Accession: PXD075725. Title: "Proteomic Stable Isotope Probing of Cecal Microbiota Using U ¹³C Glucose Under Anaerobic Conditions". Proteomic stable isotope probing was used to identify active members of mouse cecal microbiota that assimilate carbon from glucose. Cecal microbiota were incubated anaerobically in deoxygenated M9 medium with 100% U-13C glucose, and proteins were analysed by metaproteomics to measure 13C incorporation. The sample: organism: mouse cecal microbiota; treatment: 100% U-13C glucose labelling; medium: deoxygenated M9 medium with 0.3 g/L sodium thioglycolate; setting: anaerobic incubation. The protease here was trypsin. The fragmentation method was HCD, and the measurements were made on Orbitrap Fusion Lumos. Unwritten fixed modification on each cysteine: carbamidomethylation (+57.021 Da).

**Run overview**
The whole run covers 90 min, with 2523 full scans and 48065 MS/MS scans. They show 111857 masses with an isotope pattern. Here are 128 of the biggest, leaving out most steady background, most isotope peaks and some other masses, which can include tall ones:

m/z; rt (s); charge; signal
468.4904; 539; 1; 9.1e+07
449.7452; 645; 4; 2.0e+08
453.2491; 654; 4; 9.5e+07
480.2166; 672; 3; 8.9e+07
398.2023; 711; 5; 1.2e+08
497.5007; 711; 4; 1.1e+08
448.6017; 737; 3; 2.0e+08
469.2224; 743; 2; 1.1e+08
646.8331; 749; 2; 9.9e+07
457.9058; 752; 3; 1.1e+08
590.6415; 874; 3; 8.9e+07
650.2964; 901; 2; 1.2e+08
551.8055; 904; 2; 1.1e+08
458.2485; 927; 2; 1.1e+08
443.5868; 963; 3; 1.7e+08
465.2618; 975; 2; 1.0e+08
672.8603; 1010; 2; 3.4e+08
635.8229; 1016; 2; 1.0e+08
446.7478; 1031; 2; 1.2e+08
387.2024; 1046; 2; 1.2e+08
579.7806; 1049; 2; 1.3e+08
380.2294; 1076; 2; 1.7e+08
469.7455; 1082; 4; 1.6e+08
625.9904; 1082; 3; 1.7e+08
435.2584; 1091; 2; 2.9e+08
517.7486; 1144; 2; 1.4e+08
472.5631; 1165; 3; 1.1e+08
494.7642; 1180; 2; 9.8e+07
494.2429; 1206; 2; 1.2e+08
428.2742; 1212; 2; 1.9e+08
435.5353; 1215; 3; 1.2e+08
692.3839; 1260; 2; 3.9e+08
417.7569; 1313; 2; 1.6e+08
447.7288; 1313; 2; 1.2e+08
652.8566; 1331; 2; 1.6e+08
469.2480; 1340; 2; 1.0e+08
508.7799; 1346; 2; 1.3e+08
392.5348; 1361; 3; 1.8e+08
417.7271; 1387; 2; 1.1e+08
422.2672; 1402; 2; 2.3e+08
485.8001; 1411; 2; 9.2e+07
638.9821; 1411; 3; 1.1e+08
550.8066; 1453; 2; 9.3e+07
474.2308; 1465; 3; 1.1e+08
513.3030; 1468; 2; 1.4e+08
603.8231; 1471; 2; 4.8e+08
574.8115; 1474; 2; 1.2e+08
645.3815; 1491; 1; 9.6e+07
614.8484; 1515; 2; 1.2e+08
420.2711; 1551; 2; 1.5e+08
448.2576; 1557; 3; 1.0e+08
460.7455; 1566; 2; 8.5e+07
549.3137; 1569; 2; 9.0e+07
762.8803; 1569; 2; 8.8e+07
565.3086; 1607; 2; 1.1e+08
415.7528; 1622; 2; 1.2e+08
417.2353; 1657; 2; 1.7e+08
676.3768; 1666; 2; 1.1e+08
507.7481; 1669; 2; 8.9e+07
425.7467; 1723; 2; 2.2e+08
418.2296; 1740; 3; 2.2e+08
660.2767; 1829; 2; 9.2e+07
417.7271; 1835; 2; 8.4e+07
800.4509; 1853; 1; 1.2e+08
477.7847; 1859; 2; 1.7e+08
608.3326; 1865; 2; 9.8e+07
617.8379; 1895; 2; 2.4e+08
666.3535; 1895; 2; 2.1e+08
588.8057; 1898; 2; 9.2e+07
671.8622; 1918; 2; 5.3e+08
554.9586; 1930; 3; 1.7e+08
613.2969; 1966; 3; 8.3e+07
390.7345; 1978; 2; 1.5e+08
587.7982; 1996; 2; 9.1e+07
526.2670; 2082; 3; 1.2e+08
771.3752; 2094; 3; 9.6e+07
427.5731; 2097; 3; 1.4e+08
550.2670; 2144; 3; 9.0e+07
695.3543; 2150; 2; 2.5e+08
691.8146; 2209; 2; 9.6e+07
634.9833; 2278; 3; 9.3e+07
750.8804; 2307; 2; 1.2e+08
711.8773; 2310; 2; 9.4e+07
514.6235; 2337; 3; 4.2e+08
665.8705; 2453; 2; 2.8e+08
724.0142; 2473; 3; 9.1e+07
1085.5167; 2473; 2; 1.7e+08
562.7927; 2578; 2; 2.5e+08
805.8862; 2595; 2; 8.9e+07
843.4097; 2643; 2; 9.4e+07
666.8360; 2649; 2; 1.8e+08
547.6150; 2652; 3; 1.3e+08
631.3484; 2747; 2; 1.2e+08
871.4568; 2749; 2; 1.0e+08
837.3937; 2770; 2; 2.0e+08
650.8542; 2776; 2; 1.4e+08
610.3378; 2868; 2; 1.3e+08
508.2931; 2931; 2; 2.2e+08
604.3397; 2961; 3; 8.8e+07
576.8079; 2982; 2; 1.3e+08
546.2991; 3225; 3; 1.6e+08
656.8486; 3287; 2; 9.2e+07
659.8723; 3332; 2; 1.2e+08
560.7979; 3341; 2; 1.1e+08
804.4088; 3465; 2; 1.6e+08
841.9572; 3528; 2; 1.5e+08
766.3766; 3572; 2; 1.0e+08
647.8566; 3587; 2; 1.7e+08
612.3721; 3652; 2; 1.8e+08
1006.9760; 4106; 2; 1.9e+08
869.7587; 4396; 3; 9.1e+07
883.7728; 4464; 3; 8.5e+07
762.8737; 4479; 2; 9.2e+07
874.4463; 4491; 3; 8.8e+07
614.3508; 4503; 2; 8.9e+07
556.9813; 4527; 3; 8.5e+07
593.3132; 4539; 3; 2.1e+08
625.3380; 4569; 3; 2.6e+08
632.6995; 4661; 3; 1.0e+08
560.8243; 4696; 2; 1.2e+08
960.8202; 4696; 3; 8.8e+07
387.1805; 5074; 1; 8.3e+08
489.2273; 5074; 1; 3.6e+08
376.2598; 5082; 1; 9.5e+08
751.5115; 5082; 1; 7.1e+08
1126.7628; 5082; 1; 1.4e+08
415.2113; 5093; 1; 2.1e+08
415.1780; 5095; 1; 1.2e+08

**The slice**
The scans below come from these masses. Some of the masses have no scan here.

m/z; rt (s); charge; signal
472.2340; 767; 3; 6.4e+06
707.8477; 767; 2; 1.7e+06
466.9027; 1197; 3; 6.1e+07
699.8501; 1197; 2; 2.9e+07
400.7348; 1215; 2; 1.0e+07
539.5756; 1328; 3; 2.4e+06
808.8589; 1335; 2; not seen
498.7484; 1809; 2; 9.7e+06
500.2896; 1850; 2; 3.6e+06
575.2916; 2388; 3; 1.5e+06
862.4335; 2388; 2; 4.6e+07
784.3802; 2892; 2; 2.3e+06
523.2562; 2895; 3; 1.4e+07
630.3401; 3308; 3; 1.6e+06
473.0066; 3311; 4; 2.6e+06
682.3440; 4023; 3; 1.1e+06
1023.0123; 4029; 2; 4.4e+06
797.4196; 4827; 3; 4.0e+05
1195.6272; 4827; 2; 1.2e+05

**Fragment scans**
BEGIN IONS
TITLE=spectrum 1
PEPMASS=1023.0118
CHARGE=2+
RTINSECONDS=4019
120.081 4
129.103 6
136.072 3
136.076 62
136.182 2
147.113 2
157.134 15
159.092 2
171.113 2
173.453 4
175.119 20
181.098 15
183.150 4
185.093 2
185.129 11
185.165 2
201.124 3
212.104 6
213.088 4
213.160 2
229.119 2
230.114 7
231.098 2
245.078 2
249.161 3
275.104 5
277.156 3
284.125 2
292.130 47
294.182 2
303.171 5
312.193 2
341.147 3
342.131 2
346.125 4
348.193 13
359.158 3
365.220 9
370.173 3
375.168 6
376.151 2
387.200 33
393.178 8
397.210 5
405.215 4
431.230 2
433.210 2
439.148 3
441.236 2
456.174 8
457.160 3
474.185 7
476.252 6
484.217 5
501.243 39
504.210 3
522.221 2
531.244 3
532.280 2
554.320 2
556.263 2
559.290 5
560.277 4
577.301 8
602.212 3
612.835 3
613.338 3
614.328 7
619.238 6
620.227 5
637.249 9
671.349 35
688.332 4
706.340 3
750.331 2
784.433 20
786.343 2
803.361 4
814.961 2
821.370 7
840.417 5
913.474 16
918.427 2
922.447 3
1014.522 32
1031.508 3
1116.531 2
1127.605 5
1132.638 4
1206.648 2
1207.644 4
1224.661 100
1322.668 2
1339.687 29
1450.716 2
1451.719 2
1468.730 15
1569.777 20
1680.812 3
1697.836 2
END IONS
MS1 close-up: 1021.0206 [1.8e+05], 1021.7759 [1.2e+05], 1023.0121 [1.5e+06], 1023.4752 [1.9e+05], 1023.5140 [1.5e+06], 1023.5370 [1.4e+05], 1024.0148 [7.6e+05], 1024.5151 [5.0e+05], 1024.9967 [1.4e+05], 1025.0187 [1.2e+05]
Peak identities: 175.119 y1, 387.200 y3, 501.243 y4, 614.328 y5, 671.349 y6, 784.433 y7, 913.474 y8, 1014.522 y9, 1127.605 y10, 1224.661 y11, 612.835 y11^2, 1339.687 y12, 1468.730 y13, 1569.777 y14, 1697.836 y15, 185.129 b2, 348.193 b3, 476.252 b4, 577.301 b5, 706.340 b6, 821.370 b7, 918.427 b8, 1031.508 b9, 370.173 y3-NH3, 484.217 y4-NH3, 1206.648 y11-H2O, 1207.644 y11-NH3, 1322.668 y12-NH3, 1450.716 y13-H2O, 1451.719 y13-NH3, 1680.812 y15-NH3, 840.417 y15-H2O^2, 922.447 y16-NH3^2, 559.290 b5-H2O, 560.277 b5-NH3, 688.332 b6-H2O, 803.361 b7-H2O, 157.134 a2, 171.113 int(LG), 185.093 int(DP-CO), 212.104 int(NP), 213.088 int(DP), 230.114 int(QT), 231.098 int(TE), 245.078 int(ED), 249.161 int(LY-CO), 277.156 int(LY), 292.130 int(YQ), 294.182 int(PIT-H2O), 312.193 int(PIT), 341.147 int(QTE-H2O), 342.131 int(EDP), 346.125 int(TED), 359.158 int(QTE), 375.168 int(YQT-H2O), 393.178 int(YQT), 405.215 int(LYQ), 441.236 int(PITE), 474.185 int(QTED), 522.221 int(YQTE), 554.320 int(PITEL), 136.076 imm. Y, 613.338 y11^2+i
Sequences that fit:
1) ALYQTEDPITELGINPDR	high

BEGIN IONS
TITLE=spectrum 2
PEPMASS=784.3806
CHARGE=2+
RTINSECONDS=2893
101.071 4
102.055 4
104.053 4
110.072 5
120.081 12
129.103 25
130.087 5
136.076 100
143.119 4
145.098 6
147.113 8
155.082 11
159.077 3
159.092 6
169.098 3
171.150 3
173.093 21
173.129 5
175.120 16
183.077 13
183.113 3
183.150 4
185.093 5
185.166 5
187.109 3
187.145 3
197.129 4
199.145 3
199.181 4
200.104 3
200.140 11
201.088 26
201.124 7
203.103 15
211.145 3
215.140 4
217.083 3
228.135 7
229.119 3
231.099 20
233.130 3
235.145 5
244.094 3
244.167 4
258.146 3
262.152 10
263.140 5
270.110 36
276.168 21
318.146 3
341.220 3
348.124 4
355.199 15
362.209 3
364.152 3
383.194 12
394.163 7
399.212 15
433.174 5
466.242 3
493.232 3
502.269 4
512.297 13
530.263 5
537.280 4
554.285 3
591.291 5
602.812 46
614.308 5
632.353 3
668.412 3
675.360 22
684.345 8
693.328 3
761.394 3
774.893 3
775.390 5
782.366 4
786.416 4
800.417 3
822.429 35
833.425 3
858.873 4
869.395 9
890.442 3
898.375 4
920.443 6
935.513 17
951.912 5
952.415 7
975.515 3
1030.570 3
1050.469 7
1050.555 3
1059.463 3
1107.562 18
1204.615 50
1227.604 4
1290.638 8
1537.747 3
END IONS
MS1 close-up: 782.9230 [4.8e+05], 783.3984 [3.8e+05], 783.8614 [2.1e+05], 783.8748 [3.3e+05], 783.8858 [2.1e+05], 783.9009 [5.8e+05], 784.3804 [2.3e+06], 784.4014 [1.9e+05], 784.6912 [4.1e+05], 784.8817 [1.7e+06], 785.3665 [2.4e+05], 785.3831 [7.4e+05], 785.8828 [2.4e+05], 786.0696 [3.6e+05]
Peak identities: 175.120 y1, 262.152 y2, 399.212 y3, 512.297 y4, 675.360 y5, 822.429 y6, 935.513 y7, 1107.562 y9, 554.285 y9^2, 1204.615 y10, 602.812 y10^2, 684.345 y11^2, 201.088 b2, 364.152 b3, 183.077 b2-H2O, 102.055 a1, 173.093 a2, 155.082 int(PG), 201.124 int(DI-CO), 229.119 int(DI), 270.110 int(PGD), 318.146 int(YPG), 383.194 int(PGDI), 433.174 int(YPGD), 530.263 int(PGDIF), 693.328 int(PGDIFY), 110.072 imm. H, 120.081 imm. F, 136.076 imm. Y
Sequences that fit:
1) EAYPGDIFYLHSR	high

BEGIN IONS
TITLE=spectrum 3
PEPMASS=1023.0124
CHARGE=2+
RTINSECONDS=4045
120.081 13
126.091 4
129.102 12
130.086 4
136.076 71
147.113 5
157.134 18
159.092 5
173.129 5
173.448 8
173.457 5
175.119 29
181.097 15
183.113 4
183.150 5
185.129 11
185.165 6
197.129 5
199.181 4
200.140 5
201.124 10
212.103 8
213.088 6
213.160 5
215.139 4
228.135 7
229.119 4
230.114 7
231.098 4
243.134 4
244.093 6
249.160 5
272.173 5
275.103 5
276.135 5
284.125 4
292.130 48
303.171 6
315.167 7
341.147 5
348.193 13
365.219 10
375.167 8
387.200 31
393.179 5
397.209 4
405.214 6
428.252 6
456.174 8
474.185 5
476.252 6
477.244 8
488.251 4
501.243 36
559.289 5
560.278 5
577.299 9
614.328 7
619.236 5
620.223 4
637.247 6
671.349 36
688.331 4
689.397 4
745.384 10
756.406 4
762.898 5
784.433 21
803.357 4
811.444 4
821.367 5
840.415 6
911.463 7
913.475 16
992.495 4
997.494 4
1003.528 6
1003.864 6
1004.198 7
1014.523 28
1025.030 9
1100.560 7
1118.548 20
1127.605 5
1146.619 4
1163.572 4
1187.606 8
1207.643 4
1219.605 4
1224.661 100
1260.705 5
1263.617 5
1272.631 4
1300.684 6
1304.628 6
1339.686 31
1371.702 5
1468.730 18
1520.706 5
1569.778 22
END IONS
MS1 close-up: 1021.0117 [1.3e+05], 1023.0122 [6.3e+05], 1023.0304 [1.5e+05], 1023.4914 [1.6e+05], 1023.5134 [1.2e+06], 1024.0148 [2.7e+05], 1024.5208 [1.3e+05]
The same precursor as scan 1 and at about the same time. Shared peaks include that scan's y7, y8, y9, y10, y11, y12, y13 and y14.
Peak identities: 175.119 y1, 387.200 y3, 501.243 y4, 614.328 y5, 671.349 y6, 784.433 y7, 913.475 y8, 1014.523 y9, 1127.605 y10, 1224.661 y11, 1339.686 y12, 1468.730 y13, 1569.778 y14, 185.129 b2, 348.193 b3, 476.252 b4, 577.299 b5, 821.367 b7, 997.494 y9-NH3, 1207.643 y11-NH3, 840.415 y15-H2O^2, 559.289 b5-H2O, 560.278 b5-NH3, 688.331 b6-H2O, 803.357 b7-H2O, 157.134 a2, 197.129 int(IT-H2O), 200.140 int(IN-CO), 212.103 int(NP), 213.088 int(DP), 215.139 int(IT), 228.135 int(IN), 230.114 int(QT), 231.098 int(TE), 243.134 int(EL), 292.130 int(YQ), 375.167 int(YQT-H2O), 393.179 int(YQT), 405.214 int(LYQ), 474.185 int(QTED), 136.076 imm. Y
Sequences that fit:
1) ALYQTEDPITELGINPDR	high

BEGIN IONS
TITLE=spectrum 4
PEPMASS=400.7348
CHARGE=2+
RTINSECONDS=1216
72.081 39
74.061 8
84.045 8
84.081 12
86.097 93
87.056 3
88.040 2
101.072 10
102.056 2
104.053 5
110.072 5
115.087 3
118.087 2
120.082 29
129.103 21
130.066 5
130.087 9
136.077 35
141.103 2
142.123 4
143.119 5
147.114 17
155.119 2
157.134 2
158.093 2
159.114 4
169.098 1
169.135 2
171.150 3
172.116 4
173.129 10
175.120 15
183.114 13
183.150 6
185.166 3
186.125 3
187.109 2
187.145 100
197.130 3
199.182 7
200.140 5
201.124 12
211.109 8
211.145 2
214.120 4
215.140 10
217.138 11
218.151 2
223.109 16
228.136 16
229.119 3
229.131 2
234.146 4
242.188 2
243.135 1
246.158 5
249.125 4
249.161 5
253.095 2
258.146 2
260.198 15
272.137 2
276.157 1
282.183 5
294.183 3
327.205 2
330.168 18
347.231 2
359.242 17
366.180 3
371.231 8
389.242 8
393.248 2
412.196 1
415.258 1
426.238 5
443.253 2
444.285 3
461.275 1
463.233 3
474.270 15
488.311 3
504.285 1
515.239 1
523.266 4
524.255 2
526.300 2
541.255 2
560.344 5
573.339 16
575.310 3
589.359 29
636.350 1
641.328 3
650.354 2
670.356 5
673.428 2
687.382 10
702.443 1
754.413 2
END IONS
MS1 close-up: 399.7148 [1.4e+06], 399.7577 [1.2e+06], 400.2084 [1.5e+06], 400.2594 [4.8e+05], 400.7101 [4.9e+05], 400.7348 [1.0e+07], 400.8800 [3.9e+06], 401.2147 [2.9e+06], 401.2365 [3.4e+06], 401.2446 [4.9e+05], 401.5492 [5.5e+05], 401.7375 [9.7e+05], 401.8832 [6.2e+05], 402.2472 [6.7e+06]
Peak identities: 175.120 y1, 246.158 y2, 359.242 y3, 474.270 y4, 573.339 y5, 687.382 y6, 228.136 b2, 327.205 b3, 158.093 y1-NH3, 229.131 y2-NH3, 670.356 y6-NH3, 211.109 b2-NH3, 200.140 a2, 72.081 imm. V, 86.097 imm. L/I, 87.056 imm. N, 88.040 imm. D
Sequences that fit:
1) LNVDIAR	high

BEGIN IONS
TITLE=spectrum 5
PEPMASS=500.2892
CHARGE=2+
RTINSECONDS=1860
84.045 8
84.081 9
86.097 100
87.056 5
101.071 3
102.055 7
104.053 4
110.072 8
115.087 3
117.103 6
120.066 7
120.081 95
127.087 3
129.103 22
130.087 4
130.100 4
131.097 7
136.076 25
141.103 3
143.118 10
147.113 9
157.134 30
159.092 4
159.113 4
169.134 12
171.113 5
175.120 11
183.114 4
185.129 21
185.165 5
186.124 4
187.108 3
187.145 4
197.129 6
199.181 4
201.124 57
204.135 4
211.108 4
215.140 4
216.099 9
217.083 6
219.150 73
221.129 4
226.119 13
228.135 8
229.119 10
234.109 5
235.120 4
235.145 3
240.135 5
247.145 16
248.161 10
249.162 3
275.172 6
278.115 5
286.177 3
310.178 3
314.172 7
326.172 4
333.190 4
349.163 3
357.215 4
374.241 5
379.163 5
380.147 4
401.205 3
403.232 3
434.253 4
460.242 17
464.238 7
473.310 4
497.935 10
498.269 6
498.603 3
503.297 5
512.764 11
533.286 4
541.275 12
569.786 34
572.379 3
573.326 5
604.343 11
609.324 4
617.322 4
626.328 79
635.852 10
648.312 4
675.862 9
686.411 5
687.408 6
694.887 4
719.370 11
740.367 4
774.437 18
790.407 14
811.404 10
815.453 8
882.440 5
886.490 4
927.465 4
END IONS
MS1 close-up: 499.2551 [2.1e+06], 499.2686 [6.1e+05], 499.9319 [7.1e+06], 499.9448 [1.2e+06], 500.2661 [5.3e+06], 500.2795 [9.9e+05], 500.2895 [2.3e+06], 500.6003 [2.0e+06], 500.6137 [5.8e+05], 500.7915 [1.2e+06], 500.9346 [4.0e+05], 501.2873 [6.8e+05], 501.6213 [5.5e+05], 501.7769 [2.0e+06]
Peak identities: 147.113 y1, 248.161 y2, 460.242 y4, 573.326 y5, 686.411 y6, 815.453 y7, 886.490 y8, 185.129 b2, 314.172 b3, 129.103 y1-H2O, 130.087 y1-NH3, 157.134 a2, 286.177 a3, 326.172 int(LPD), 84.045 imm. E-H2O, 84.081 imm. K-NH3, 86.097 imm. L/I, 102.055 imm. E
Sequences that fit:
1) LAELLPDTK	high
Likely also present: FVLGGPHADTGLTGR [z=3] - 175.120 y1, 247.145 b2, 333.190 y3, 503.297 y5, 604.343 y6, 719.370 y7, 790.407 y8, 927.465 y9

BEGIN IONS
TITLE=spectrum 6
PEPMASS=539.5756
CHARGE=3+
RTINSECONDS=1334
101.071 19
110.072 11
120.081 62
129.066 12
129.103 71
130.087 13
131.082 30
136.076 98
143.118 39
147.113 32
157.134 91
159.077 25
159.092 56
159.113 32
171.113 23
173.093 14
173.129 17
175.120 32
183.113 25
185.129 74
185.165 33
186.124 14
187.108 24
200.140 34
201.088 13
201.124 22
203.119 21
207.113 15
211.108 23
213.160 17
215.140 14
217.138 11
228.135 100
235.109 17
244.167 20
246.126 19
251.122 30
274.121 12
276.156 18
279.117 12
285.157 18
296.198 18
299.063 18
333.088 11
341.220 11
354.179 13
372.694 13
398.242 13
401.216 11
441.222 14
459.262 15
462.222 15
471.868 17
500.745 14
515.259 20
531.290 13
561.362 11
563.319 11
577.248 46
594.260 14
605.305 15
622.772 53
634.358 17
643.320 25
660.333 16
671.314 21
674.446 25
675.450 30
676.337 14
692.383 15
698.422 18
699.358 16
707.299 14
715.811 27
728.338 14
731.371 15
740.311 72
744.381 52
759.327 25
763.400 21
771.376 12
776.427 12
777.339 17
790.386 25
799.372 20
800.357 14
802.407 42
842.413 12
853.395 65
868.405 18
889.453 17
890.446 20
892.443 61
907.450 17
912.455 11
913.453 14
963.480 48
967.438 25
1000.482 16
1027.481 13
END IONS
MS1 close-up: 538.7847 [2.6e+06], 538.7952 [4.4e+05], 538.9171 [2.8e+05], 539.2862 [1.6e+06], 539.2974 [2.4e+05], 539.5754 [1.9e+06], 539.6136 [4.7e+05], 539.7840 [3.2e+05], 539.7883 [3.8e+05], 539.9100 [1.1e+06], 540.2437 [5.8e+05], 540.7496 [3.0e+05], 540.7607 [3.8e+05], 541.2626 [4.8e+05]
Peak identities: 175.120 y1, 441.222 y3, 671.314 y5, 799.372 y6, 912.455 y7, 1027.481 y8, 594.260 y9^2, 622.772 y10^2, 715.811 y11^2, 759.327 y12^2, 187.108 b2, 707.299 y11-NH3^2, 159.113 a2, 101.071 imm. Q, 110.072 imm. H, 159.092 imm. W
Sequences that fit:
1) VSWGCDLQTEHER	fairly high
Likely also present: IAEEAFATPK [z=2] - 147.113 y1, 185.129 b2, 244.167 y2, 563.319 y5, 634.358 y6, 763.400 y7, 892.443 y8, 963.480 y9

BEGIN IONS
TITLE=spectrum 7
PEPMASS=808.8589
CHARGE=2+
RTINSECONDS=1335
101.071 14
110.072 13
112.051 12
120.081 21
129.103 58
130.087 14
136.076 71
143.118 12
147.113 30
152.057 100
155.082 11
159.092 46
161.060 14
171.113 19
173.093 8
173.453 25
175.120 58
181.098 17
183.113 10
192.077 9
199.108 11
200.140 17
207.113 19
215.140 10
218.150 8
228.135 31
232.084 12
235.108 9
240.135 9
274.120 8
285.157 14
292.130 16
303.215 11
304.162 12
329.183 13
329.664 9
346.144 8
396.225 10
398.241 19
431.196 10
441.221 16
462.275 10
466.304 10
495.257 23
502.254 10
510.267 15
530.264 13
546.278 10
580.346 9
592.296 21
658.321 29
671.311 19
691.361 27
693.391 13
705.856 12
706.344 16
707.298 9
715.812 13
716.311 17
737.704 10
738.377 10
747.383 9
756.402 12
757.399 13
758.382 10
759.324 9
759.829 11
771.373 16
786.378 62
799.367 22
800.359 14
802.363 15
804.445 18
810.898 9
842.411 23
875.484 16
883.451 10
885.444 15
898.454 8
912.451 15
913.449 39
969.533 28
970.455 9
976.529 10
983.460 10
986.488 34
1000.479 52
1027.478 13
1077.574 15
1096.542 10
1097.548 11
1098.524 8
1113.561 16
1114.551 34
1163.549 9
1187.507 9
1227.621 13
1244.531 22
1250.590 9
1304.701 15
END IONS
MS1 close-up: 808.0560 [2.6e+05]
The same neutral mass as scan 6, in a different charge state and at about the same time. Shared peaks include that scan's y1, y3, y5, y6, y7, y8, y11^2 and y12^2.
Peak identities: 175.120 y1, 304.162 y2, 441.221 y3, 671.311 y5, 799.367 y6, 912.451 y7, 1027.478 y8, 1187.507 y9, 1244.531 y10, 715.812 y11^2, 759.324 y12^2, 707.298 y11-NH3^2, 101.071 imm. Q, 110.072 imm. H, 159.092 imm. W, 716.311 y11^2+i, 759.829 y12^2+i
Sequences that fit:
1) VSWGCDLQTEHER	high

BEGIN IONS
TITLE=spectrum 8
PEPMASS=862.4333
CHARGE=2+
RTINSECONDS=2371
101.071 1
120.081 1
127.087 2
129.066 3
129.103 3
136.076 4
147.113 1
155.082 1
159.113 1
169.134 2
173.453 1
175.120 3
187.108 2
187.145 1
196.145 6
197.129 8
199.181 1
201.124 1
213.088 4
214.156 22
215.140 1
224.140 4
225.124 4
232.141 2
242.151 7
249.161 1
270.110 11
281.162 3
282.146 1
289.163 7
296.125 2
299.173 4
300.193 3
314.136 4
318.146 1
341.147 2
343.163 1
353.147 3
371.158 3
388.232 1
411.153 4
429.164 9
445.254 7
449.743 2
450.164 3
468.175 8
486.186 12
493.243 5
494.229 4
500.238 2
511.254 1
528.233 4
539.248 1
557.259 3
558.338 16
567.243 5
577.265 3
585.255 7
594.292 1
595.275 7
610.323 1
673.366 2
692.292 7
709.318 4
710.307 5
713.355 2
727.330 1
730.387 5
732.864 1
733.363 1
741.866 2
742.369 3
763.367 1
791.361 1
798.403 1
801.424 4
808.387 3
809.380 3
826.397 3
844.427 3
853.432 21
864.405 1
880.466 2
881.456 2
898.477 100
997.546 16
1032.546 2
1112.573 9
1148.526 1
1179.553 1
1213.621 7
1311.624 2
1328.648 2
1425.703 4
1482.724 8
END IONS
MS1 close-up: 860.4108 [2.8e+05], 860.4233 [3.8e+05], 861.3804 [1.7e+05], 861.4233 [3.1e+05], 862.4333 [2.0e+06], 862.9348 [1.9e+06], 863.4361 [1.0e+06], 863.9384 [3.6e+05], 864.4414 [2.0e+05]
Peak identities: 175.120 y1, 232.141 y2, 289.163 y3, 388.232 y4, 445.254 y5, 558.338 y6, 673.366 y7, 730.387 y8, 801.424 y9, 898.477 y10, 449.743 y10^2, 997.546 y11, 1112.573 y12, 1213.621 y13, 1328.648 y14, 1425.703 y15, 713.355 y15^2, 1482.724 y16, 741.866 y16^2, 798.403 y17^2, 242.151 b2, 299.173 b3, 511.254 b5, 727.330 b7, 826.397 b8, 880.466 y10-H2O, 881.456 y10-NH3, 1311.624 y14-NH3, 732.864 y16-H2O^2, 224.140 b2-H2O, 225.124 b2-NH3, 281.162 b3-H2O, 282.146 b3-NH3, 493.243 b5-H2O, 494.229 b5-NH3, 594.292 b6-H2O, 595.275 b6-NH3, 709.318 b7-H2O, 710.307 b7-NH3, 808.387 b8-H2O, 1148.526 b12-H2O, 101.071 a1, 214.156 a2, 853.432 parent-H2O^2, 127.087 int(GP-CO), 129.066 int(AG), 155.082 int(GP), 169.134 int(VP-CO), 197.129 int(VP), 213.088 int(PD), 270.110 int(GPD), 296.125 int(PDT-H2O), 314.136 int(PDT), 341.147 int(PAGD), 343.163 int(GDIG), 371.158 int(GPDT), 429.164 int(PDTD), 528.233 int(PDTDV), 733.363 y16-H2O^2+i, 742.369 y16^2+i
Sequences that fit:
1) QIGPDTDVPAGDIGVGGR	high

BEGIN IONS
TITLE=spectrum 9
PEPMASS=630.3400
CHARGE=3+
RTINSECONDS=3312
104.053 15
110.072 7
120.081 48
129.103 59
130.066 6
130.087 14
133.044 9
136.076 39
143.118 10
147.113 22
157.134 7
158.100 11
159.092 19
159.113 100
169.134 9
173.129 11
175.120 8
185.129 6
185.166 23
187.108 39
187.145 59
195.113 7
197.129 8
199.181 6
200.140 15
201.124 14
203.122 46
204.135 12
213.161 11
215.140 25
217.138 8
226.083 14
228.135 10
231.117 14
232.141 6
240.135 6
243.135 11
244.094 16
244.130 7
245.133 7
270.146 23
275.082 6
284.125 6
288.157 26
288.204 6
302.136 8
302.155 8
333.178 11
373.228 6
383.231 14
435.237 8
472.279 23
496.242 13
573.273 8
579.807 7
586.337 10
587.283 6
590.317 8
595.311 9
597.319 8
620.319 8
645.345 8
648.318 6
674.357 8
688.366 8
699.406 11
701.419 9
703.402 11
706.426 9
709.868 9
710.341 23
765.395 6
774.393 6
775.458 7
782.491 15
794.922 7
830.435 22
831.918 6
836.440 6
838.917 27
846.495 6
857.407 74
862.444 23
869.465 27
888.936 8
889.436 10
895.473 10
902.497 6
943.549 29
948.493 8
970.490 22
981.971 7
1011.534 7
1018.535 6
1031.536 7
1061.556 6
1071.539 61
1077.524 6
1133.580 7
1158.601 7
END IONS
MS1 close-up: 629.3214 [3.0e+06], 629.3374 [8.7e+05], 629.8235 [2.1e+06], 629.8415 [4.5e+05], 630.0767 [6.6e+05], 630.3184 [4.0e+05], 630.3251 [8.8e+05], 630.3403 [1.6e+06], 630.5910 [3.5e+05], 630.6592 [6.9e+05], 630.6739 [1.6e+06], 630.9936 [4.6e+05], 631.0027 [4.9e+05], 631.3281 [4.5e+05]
Peak identities: 147.113 y1, 333.178 y3, 590.317 y5, 703.402 y6, 948.493 y8, 1077.524 y9, 645.345 y11^2, 895.473 y16^2, 597.319 y16^3, 187.108 b2, 302.136 b3, 699.406 b7, 129.103 y1-H2O, 130.087 y1-NH3, 244.130 y2-H2O, 284.125 b3-H2O, 159.113 a2, 104.053 imm. M
Sequences that fit:
1) VSDKIGVIENMLEKADK	high
Likely also present: SVTLFDVYEGK [z=2] - 204.135 y2, 288.157 b3, 496.242 y4, 595.311 y5, 710.341 y6, 857.407 y7, 970.490 y8, 1071.539 y9

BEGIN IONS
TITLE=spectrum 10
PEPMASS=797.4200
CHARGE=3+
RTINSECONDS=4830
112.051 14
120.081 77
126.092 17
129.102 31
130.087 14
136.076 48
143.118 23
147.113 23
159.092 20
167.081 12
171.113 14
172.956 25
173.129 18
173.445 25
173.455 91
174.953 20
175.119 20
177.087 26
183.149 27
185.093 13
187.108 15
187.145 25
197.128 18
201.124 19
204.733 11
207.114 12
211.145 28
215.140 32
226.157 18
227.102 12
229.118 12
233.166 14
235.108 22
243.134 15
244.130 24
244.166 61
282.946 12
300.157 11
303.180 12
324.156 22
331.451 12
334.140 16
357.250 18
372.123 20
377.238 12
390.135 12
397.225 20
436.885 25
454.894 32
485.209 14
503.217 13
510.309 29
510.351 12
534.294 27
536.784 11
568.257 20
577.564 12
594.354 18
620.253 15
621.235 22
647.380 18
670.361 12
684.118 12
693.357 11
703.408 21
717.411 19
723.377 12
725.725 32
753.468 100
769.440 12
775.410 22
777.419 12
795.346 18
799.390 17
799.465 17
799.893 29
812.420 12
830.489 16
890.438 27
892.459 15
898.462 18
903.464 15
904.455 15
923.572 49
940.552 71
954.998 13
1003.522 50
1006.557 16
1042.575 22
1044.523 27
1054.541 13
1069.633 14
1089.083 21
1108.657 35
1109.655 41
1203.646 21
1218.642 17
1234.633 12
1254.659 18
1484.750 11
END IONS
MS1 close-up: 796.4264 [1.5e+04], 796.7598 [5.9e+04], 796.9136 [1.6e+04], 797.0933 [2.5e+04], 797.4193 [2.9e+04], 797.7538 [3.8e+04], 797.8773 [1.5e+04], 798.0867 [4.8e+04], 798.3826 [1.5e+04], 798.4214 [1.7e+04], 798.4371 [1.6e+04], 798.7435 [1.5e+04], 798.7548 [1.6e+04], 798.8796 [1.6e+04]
Peak identities: 147.113 y1, 244.166 y2, 357.250 y3, 753.468 y6, 377.238 y6^2, 923.572 y8, 1108.657 y10, 703.408 y13^2, 390.135 b3, 503.217 b4, 129.102 y1-H2O, 130.087 y1-NH3, 226.157 y2-H2O, 372.123 b3-H2O, 485.209 b4-H2O, 397.225 int(PLW), 510.309 int(LPLW), 120.081 imm. F, 159.092 imm. W, 1109.655 y10+i
Sequences that fit:
1) EMELFTFSPTVGQGLPLWLPK	fairly high

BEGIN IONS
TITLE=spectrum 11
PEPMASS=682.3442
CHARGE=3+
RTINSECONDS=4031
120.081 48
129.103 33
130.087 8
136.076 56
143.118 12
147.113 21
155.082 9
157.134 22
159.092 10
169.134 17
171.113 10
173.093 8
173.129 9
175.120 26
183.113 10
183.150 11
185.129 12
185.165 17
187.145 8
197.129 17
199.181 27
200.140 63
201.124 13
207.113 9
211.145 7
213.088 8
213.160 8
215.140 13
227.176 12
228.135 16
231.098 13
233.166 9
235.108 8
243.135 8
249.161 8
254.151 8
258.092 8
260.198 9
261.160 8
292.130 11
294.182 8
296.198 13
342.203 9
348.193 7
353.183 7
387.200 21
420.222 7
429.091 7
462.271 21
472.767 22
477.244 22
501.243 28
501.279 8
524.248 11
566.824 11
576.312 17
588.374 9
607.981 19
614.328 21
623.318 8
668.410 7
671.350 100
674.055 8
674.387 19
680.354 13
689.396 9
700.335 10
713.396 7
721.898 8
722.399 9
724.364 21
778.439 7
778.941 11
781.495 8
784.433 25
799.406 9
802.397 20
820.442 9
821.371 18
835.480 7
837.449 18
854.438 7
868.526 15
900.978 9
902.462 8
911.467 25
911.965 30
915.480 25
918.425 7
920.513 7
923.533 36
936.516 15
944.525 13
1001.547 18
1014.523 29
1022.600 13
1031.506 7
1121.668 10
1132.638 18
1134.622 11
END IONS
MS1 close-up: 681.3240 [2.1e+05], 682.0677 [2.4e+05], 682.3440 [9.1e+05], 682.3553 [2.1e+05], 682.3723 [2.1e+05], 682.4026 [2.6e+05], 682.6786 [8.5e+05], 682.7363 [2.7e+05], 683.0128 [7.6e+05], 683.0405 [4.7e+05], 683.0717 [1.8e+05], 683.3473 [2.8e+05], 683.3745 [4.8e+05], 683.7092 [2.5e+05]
The same neutral mass as scan 3, in a different charge state and at about the same time. Recurring here: scan 3's b7, y1, y3, y4, y5, y6, y7 and y9.
Peak identities: 175.120 y1, 387.200 y3, 501.243 y4, 614.328 y5, 671.350 y6, 784.433 y7, 1014.523 y9, 185.129 b2, 348.193 b3, 821.371 b7, 918.425 b8, 1031.506 b9, 157.134 a2, 136.076 imm. Y
Sequences that fit:
1) ALYQTEDPITELGINPDR	high

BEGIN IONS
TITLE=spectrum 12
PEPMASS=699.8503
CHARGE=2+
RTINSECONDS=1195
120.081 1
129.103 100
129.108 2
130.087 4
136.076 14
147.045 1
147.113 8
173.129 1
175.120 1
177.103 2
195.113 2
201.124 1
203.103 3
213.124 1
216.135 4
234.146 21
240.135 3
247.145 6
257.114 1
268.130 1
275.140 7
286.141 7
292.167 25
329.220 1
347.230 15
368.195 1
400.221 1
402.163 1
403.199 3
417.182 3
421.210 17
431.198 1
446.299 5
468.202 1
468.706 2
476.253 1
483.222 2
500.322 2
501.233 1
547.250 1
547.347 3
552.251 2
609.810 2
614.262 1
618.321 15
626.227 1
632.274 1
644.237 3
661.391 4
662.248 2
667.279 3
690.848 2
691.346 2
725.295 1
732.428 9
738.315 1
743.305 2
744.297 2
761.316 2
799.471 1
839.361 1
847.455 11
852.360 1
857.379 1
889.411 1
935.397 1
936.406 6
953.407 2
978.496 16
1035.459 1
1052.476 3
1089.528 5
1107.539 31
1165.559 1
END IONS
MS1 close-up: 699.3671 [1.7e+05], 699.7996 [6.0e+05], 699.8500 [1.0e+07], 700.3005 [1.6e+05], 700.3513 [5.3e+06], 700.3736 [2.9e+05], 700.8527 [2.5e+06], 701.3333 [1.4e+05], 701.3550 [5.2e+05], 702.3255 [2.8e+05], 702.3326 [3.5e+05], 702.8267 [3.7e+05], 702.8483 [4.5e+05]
Peak identities: 147.113 y1, 234.146 y2, 347.230 y3, 446.299 y4, 547.347 y5, 661.391 y6, 732.428 y7, 847.455 y8, 978.496 y9, 1107.539 y10, 618.321 y11^2, 292.167 b2, 421.210 b3, 552.251 b4, 667.279 b5, 738.315 b6, 852.360 b7, 953.407 b8, 1052.476 b9, 1165.559 b10, 129.103 y1-H2O, 130.087 y1-NH3, 216.135 y2-H2O, 329.220 y3-H2O, 1089.528 y10-H2O, 609.810 y11-NH3^2, 275.140 b2-NH3, 403.199 b3-H2O, 935.397 b8-H2O, 468.202 b8-H2O^2, 1035.459 b9-NH3, 690.848 parent-H2O^2, 691.346 parent-NH3^2, 173.129 int(TV-CO), 201.124 int(TV), 402.163 int(DANT), 136.076 imm. Y
Sequences that fit:
1) YKEMDANTVLSK	high

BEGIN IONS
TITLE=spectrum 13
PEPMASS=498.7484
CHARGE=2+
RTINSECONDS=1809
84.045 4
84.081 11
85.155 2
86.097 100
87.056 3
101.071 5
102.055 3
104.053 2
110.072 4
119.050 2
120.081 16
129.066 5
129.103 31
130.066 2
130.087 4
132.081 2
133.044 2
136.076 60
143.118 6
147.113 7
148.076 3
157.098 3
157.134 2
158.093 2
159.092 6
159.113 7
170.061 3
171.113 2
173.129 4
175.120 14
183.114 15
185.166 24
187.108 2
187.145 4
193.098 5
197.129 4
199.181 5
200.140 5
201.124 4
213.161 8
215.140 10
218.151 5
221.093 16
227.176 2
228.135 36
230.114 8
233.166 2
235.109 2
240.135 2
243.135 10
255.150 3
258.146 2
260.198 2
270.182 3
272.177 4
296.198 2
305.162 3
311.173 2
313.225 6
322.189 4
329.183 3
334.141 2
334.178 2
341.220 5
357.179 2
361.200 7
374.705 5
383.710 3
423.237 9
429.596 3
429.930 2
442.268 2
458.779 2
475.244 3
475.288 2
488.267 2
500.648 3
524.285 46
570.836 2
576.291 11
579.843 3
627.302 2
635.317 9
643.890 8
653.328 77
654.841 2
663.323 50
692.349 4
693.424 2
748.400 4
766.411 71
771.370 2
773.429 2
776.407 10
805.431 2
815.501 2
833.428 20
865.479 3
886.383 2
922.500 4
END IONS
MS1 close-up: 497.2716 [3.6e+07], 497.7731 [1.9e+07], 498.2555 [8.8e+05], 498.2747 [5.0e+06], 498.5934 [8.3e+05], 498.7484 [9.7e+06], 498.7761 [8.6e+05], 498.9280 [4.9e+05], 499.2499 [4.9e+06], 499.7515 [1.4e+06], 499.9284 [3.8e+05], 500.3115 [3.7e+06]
Peak identities: 175.120 y1, 361.200 y2, 475.244 y3, 576.291 y4, 663.323 y5, 776.407 y6, 833.428 y7, 221.093 b2, 334.178 b3, 158.093 y1-NH3, 193.098 a2, 240.135 int(GIS-H2O), 258.146 int(GIS), 86.097 imm. L/I, 87.056 imm. N, 136.076 imm. Y, 159.092 imm. W
Sequences that fit:
1) YGISTNWR	high
Likely also present: AGVLETTFR [z=2] - 129.066 b2, 228.135 b3, 322.189 y2, 341.220 b4, 423.237 y3, 524.285 y4, 653.328 y5, 766.411 y6, 865.479 y7, 922.500 y8

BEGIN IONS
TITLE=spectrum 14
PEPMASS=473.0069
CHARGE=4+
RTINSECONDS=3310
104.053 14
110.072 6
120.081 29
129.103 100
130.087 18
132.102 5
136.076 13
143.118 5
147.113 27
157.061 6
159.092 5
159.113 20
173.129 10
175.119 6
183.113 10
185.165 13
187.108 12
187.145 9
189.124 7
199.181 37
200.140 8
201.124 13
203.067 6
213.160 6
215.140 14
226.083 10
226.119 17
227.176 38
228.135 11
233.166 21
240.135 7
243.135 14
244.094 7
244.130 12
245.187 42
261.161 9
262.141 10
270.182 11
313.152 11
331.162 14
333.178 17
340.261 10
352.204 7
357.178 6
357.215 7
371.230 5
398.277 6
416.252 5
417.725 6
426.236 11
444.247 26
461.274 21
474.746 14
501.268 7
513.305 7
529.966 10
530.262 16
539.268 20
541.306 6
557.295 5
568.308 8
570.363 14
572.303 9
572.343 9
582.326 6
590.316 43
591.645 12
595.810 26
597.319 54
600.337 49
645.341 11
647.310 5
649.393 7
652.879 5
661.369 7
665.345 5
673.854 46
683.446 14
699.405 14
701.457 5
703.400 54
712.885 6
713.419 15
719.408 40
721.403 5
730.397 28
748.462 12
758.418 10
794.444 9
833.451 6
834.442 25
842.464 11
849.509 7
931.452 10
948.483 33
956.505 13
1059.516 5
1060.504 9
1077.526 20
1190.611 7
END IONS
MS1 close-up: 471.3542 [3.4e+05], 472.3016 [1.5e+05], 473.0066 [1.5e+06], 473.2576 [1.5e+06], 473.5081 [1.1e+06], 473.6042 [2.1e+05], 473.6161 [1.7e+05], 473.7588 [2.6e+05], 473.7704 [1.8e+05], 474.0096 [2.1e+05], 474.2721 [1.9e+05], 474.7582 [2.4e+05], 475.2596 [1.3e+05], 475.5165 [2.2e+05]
The same neutral mass as scan 9, in a different charge state and at about the same time. Shared peaks include that scan's y1, y3, y5, y6, y8, y9, y11^2 and y16^3.
Peak identities: 147.113 y1, 262.141 y2, 333.178 y3, 461.274 y4, 590.316 y5, 703.400 y6, 352.204 y6^2, 834.442 y7, 417.725 y7^2, 948.483 y8, 474.746 y8^2, 1077.526 y9, 539.268 y9^2, 1190.611 y10, 595.810 y10^2, 645.341 y11^2, 673.854 y12^2, 730.397 y13^2, 794.444 y14^2, 529.966 y14^3, 568.308 y15^3, 597.319 y16^3, 187.108 b2, 600.337 b6, 699.405 b7, 129.103 y1-H2O, 130.087 y1-NH3, 244.130 y2-H2O, 444.247 y4-NH3, 572.303 y5-H2O, 931.452 y8-NH3, 1059.516 y9-H2O, 1060.504 y9-NH3, 530.262 y9-H2O^2, 665.345 y12-NH3^2, 582.326 b6-H2O, 159.113 a2, 572.343 a6, 185.165 int(VI-CO), 200.140 int(KA), 203.067 int(SD), 213.160 int(VI), 215.140 int(IE-CO), 226.083 int(EN-H2O), 243.135 int(IE), 244.094 int(EN), 270.182 int(IGV), 313.152 int(SDK-H2O), 331.162 int(SDK), 357.178 int(IEN), 357.215 int(DKI), 371.230 int(LEK), 398.277 int(KIGV), 104.053 imm. M
Sequences that fit:
1) VSDKIGVIENMLEKADK	high

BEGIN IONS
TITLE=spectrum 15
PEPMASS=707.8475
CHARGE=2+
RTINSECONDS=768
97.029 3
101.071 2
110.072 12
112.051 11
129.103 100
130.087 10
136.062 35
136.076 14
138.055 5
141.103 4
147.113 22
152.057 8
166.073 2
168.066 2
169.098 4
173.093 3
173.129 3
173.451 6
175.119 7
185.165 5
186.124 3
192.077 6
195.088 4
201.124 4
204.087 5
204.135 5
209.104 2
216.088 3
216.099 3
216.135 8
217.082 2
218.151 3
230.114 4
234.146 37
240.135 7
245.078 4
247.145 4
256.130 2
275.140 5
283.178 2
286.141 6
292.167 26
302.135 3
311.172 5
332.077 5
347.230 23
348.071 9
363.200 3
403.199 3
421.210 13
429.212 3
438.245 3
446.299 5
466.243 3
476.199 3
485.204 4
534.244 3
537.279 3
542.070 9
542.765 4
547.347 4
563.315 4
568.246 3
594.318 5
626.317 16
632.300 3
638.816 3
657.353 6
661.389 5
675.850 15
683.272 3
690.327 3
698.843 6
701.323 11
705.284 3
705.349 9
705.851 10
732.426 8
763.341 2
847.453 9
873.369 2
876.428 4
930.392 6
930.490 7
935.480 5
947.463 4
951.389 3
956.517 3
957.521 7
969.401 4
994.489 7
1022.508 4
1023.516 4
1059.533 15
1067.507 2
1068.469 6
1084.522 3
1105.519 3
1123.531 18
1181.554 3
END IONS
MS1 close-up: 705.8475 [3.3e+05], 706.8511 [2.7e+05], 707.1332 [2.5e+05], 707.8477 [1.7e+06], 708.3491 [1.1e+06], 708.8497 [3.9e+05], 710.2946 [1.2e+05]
Compared with scan 12, the neutral mass is about 15.99 Da heavier. The peaks in common include that scan's y1, y2, y3, y4, y5, y6, y7 and y8. Moved by the same mass: scan 12's b4 to 568.246, b5 to 683.272, b8 to 969.401, b9 to 1068.469, b10 to 1181.554.
Peak identities: 147.113 y1, 234.146 y2, 347.230 y3, 446.299 y4, 547.347 y5, 661.389 y6, 732.426 y7, 847.453 y8, 994.489 y9, 1123.531 y10, 626.317 y11^2, 292.167 b2, 421.210 b3, 568.246 b4, 683.272 b5, 969.401 b8, 485.204 b8^2, 1068.469 b9, 1181.554 b10, 129.103 y1-H2O, 130.087 y1-NH3, 216.135 y2-H2O, 930.490 y9-CH4SO, 1059.533 y10-CH4SO, 1105.519 y10-H2O, 594.318 y11-CH4SO^2, 275.140 b2-NH3, 403.199 b3-H2O, 951.389 b8-H2O, 476.199 b8-H2O^2, 675.850 parent-CH4SO^2, 698.843 parent-H2O^2, 136.076 imm. Y
Sequences that fit:
1) YKEM[Oxidation]DANTVLSK	high

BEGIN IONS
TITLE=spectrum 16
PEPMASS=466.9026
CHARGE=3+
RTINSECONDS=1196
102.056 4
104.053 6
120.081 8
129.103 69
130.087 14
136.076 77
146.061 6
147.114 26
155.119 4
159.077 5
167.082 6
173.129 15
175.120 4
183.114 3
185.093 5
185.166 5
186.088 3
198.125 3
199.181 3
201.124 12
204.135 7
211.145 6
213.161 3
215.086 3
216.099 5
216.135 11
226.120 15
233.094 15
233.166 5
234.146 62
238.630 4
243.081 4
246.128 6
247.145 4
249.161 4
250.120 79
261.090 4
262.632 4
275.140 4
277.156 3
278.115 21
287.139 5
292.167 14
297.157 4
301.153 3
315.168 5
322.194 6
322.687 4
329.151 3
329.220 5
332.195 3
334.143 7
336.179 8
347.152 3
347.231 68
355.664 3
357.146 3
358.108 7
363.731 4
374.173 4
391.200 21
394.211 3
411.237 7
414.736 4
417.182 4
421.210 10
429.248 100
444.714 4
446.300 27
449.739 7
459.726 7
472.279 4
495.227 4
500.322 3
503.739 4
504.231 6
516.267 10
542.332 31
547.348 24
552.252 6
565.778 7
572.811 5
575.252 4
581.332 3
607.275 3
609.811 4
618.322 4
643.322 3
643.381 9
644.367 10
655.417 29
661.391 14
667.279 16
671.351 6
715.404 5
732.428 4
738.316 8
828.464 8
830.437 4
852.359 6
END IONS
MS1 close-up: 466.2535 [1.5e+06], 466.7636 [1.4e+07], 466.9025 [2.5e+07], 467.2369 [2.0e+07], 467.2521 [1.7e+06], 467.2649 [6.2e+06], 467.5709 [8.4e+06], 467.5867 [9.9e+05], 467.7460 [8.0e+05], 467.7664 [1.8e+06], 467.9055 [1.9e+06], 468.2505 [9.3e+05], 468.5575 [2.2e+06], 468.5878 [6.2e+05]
The same neutral mass as scan 12, at another charge and at about the same time. Recurring here: that scan's y1, y2, y3, y4, y5, y6, y7 and y11^2.
Peak identities: 147.114 y1, 234.146 y2, 347.231 y3, 446.300 y4, 547.348 y5, 661.391 y6, 732.428 y7, 618.322 y11^2, 292.167 b2, 421.210 b3, 552.252 b4, 667.279 b5, 334.143 b5^2, 738.316 b6, 852.359 b7, 129.103 y1-H2O, 130.087 y1-NH3, 216.135 y2-H2O, 329.220 y3-H2O, 643.381 y6-H2O, 644.367 y6-NH3, 322.194 y6-H2O^2, 322.687 y6-NH3^2, 715.404 y7-NH3, 830.437 y8-NH3, 609.811 y11-NH3^2, 275.140 b2-NH3, 297.157 int(NTV-H2O), 315.168 int(NTV), 102.056 imm. E, 104.053 imm. M, 136.076 imm. Y
Sequences that fit:
1) YKEMDANTVLSK	high

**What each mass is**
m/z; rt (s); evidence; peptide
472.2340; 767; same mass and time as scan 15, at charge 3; YKEM[Oxidation]DANTVLSK
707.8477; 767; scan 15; YKEM[Oxidation]DANTVLSK
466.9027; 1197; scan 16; YKEMDANTVLSK
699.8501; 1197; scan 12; YKEMDANTVLSK
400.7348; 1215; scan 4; LNVDIAR
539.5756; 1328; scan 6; VSWGCDLQTEHER
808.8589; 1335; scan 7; VSWGCDLQTEHER
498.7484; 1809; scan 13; YGISTNWR
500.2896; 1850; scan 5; LAELLPDTK
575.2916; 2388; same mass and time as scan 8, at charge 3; QIGPDTDVPAGDIGVGGR
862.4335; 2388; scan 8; QIGPDTDVPAGDIGVGGR
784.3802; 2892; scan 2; EAYPGDIFYLHSR
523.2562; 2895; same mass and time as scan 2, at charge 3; EAYPGDIFYLHSR
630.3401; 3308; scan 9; VSDKIGVIENMLEKADK
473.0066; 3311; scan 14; VSDKIGVIENMLEKADK
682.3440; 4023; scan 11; ALYQTEDPITELGINPDR
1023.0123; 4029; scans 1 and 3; ALYQTEDPITELGINPDR
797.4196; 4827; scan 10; EMELFTFSPTVGQGLPLWLPK
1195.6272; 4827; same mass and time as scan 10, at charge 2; EMELFTFSPTVGQGLPLWLPK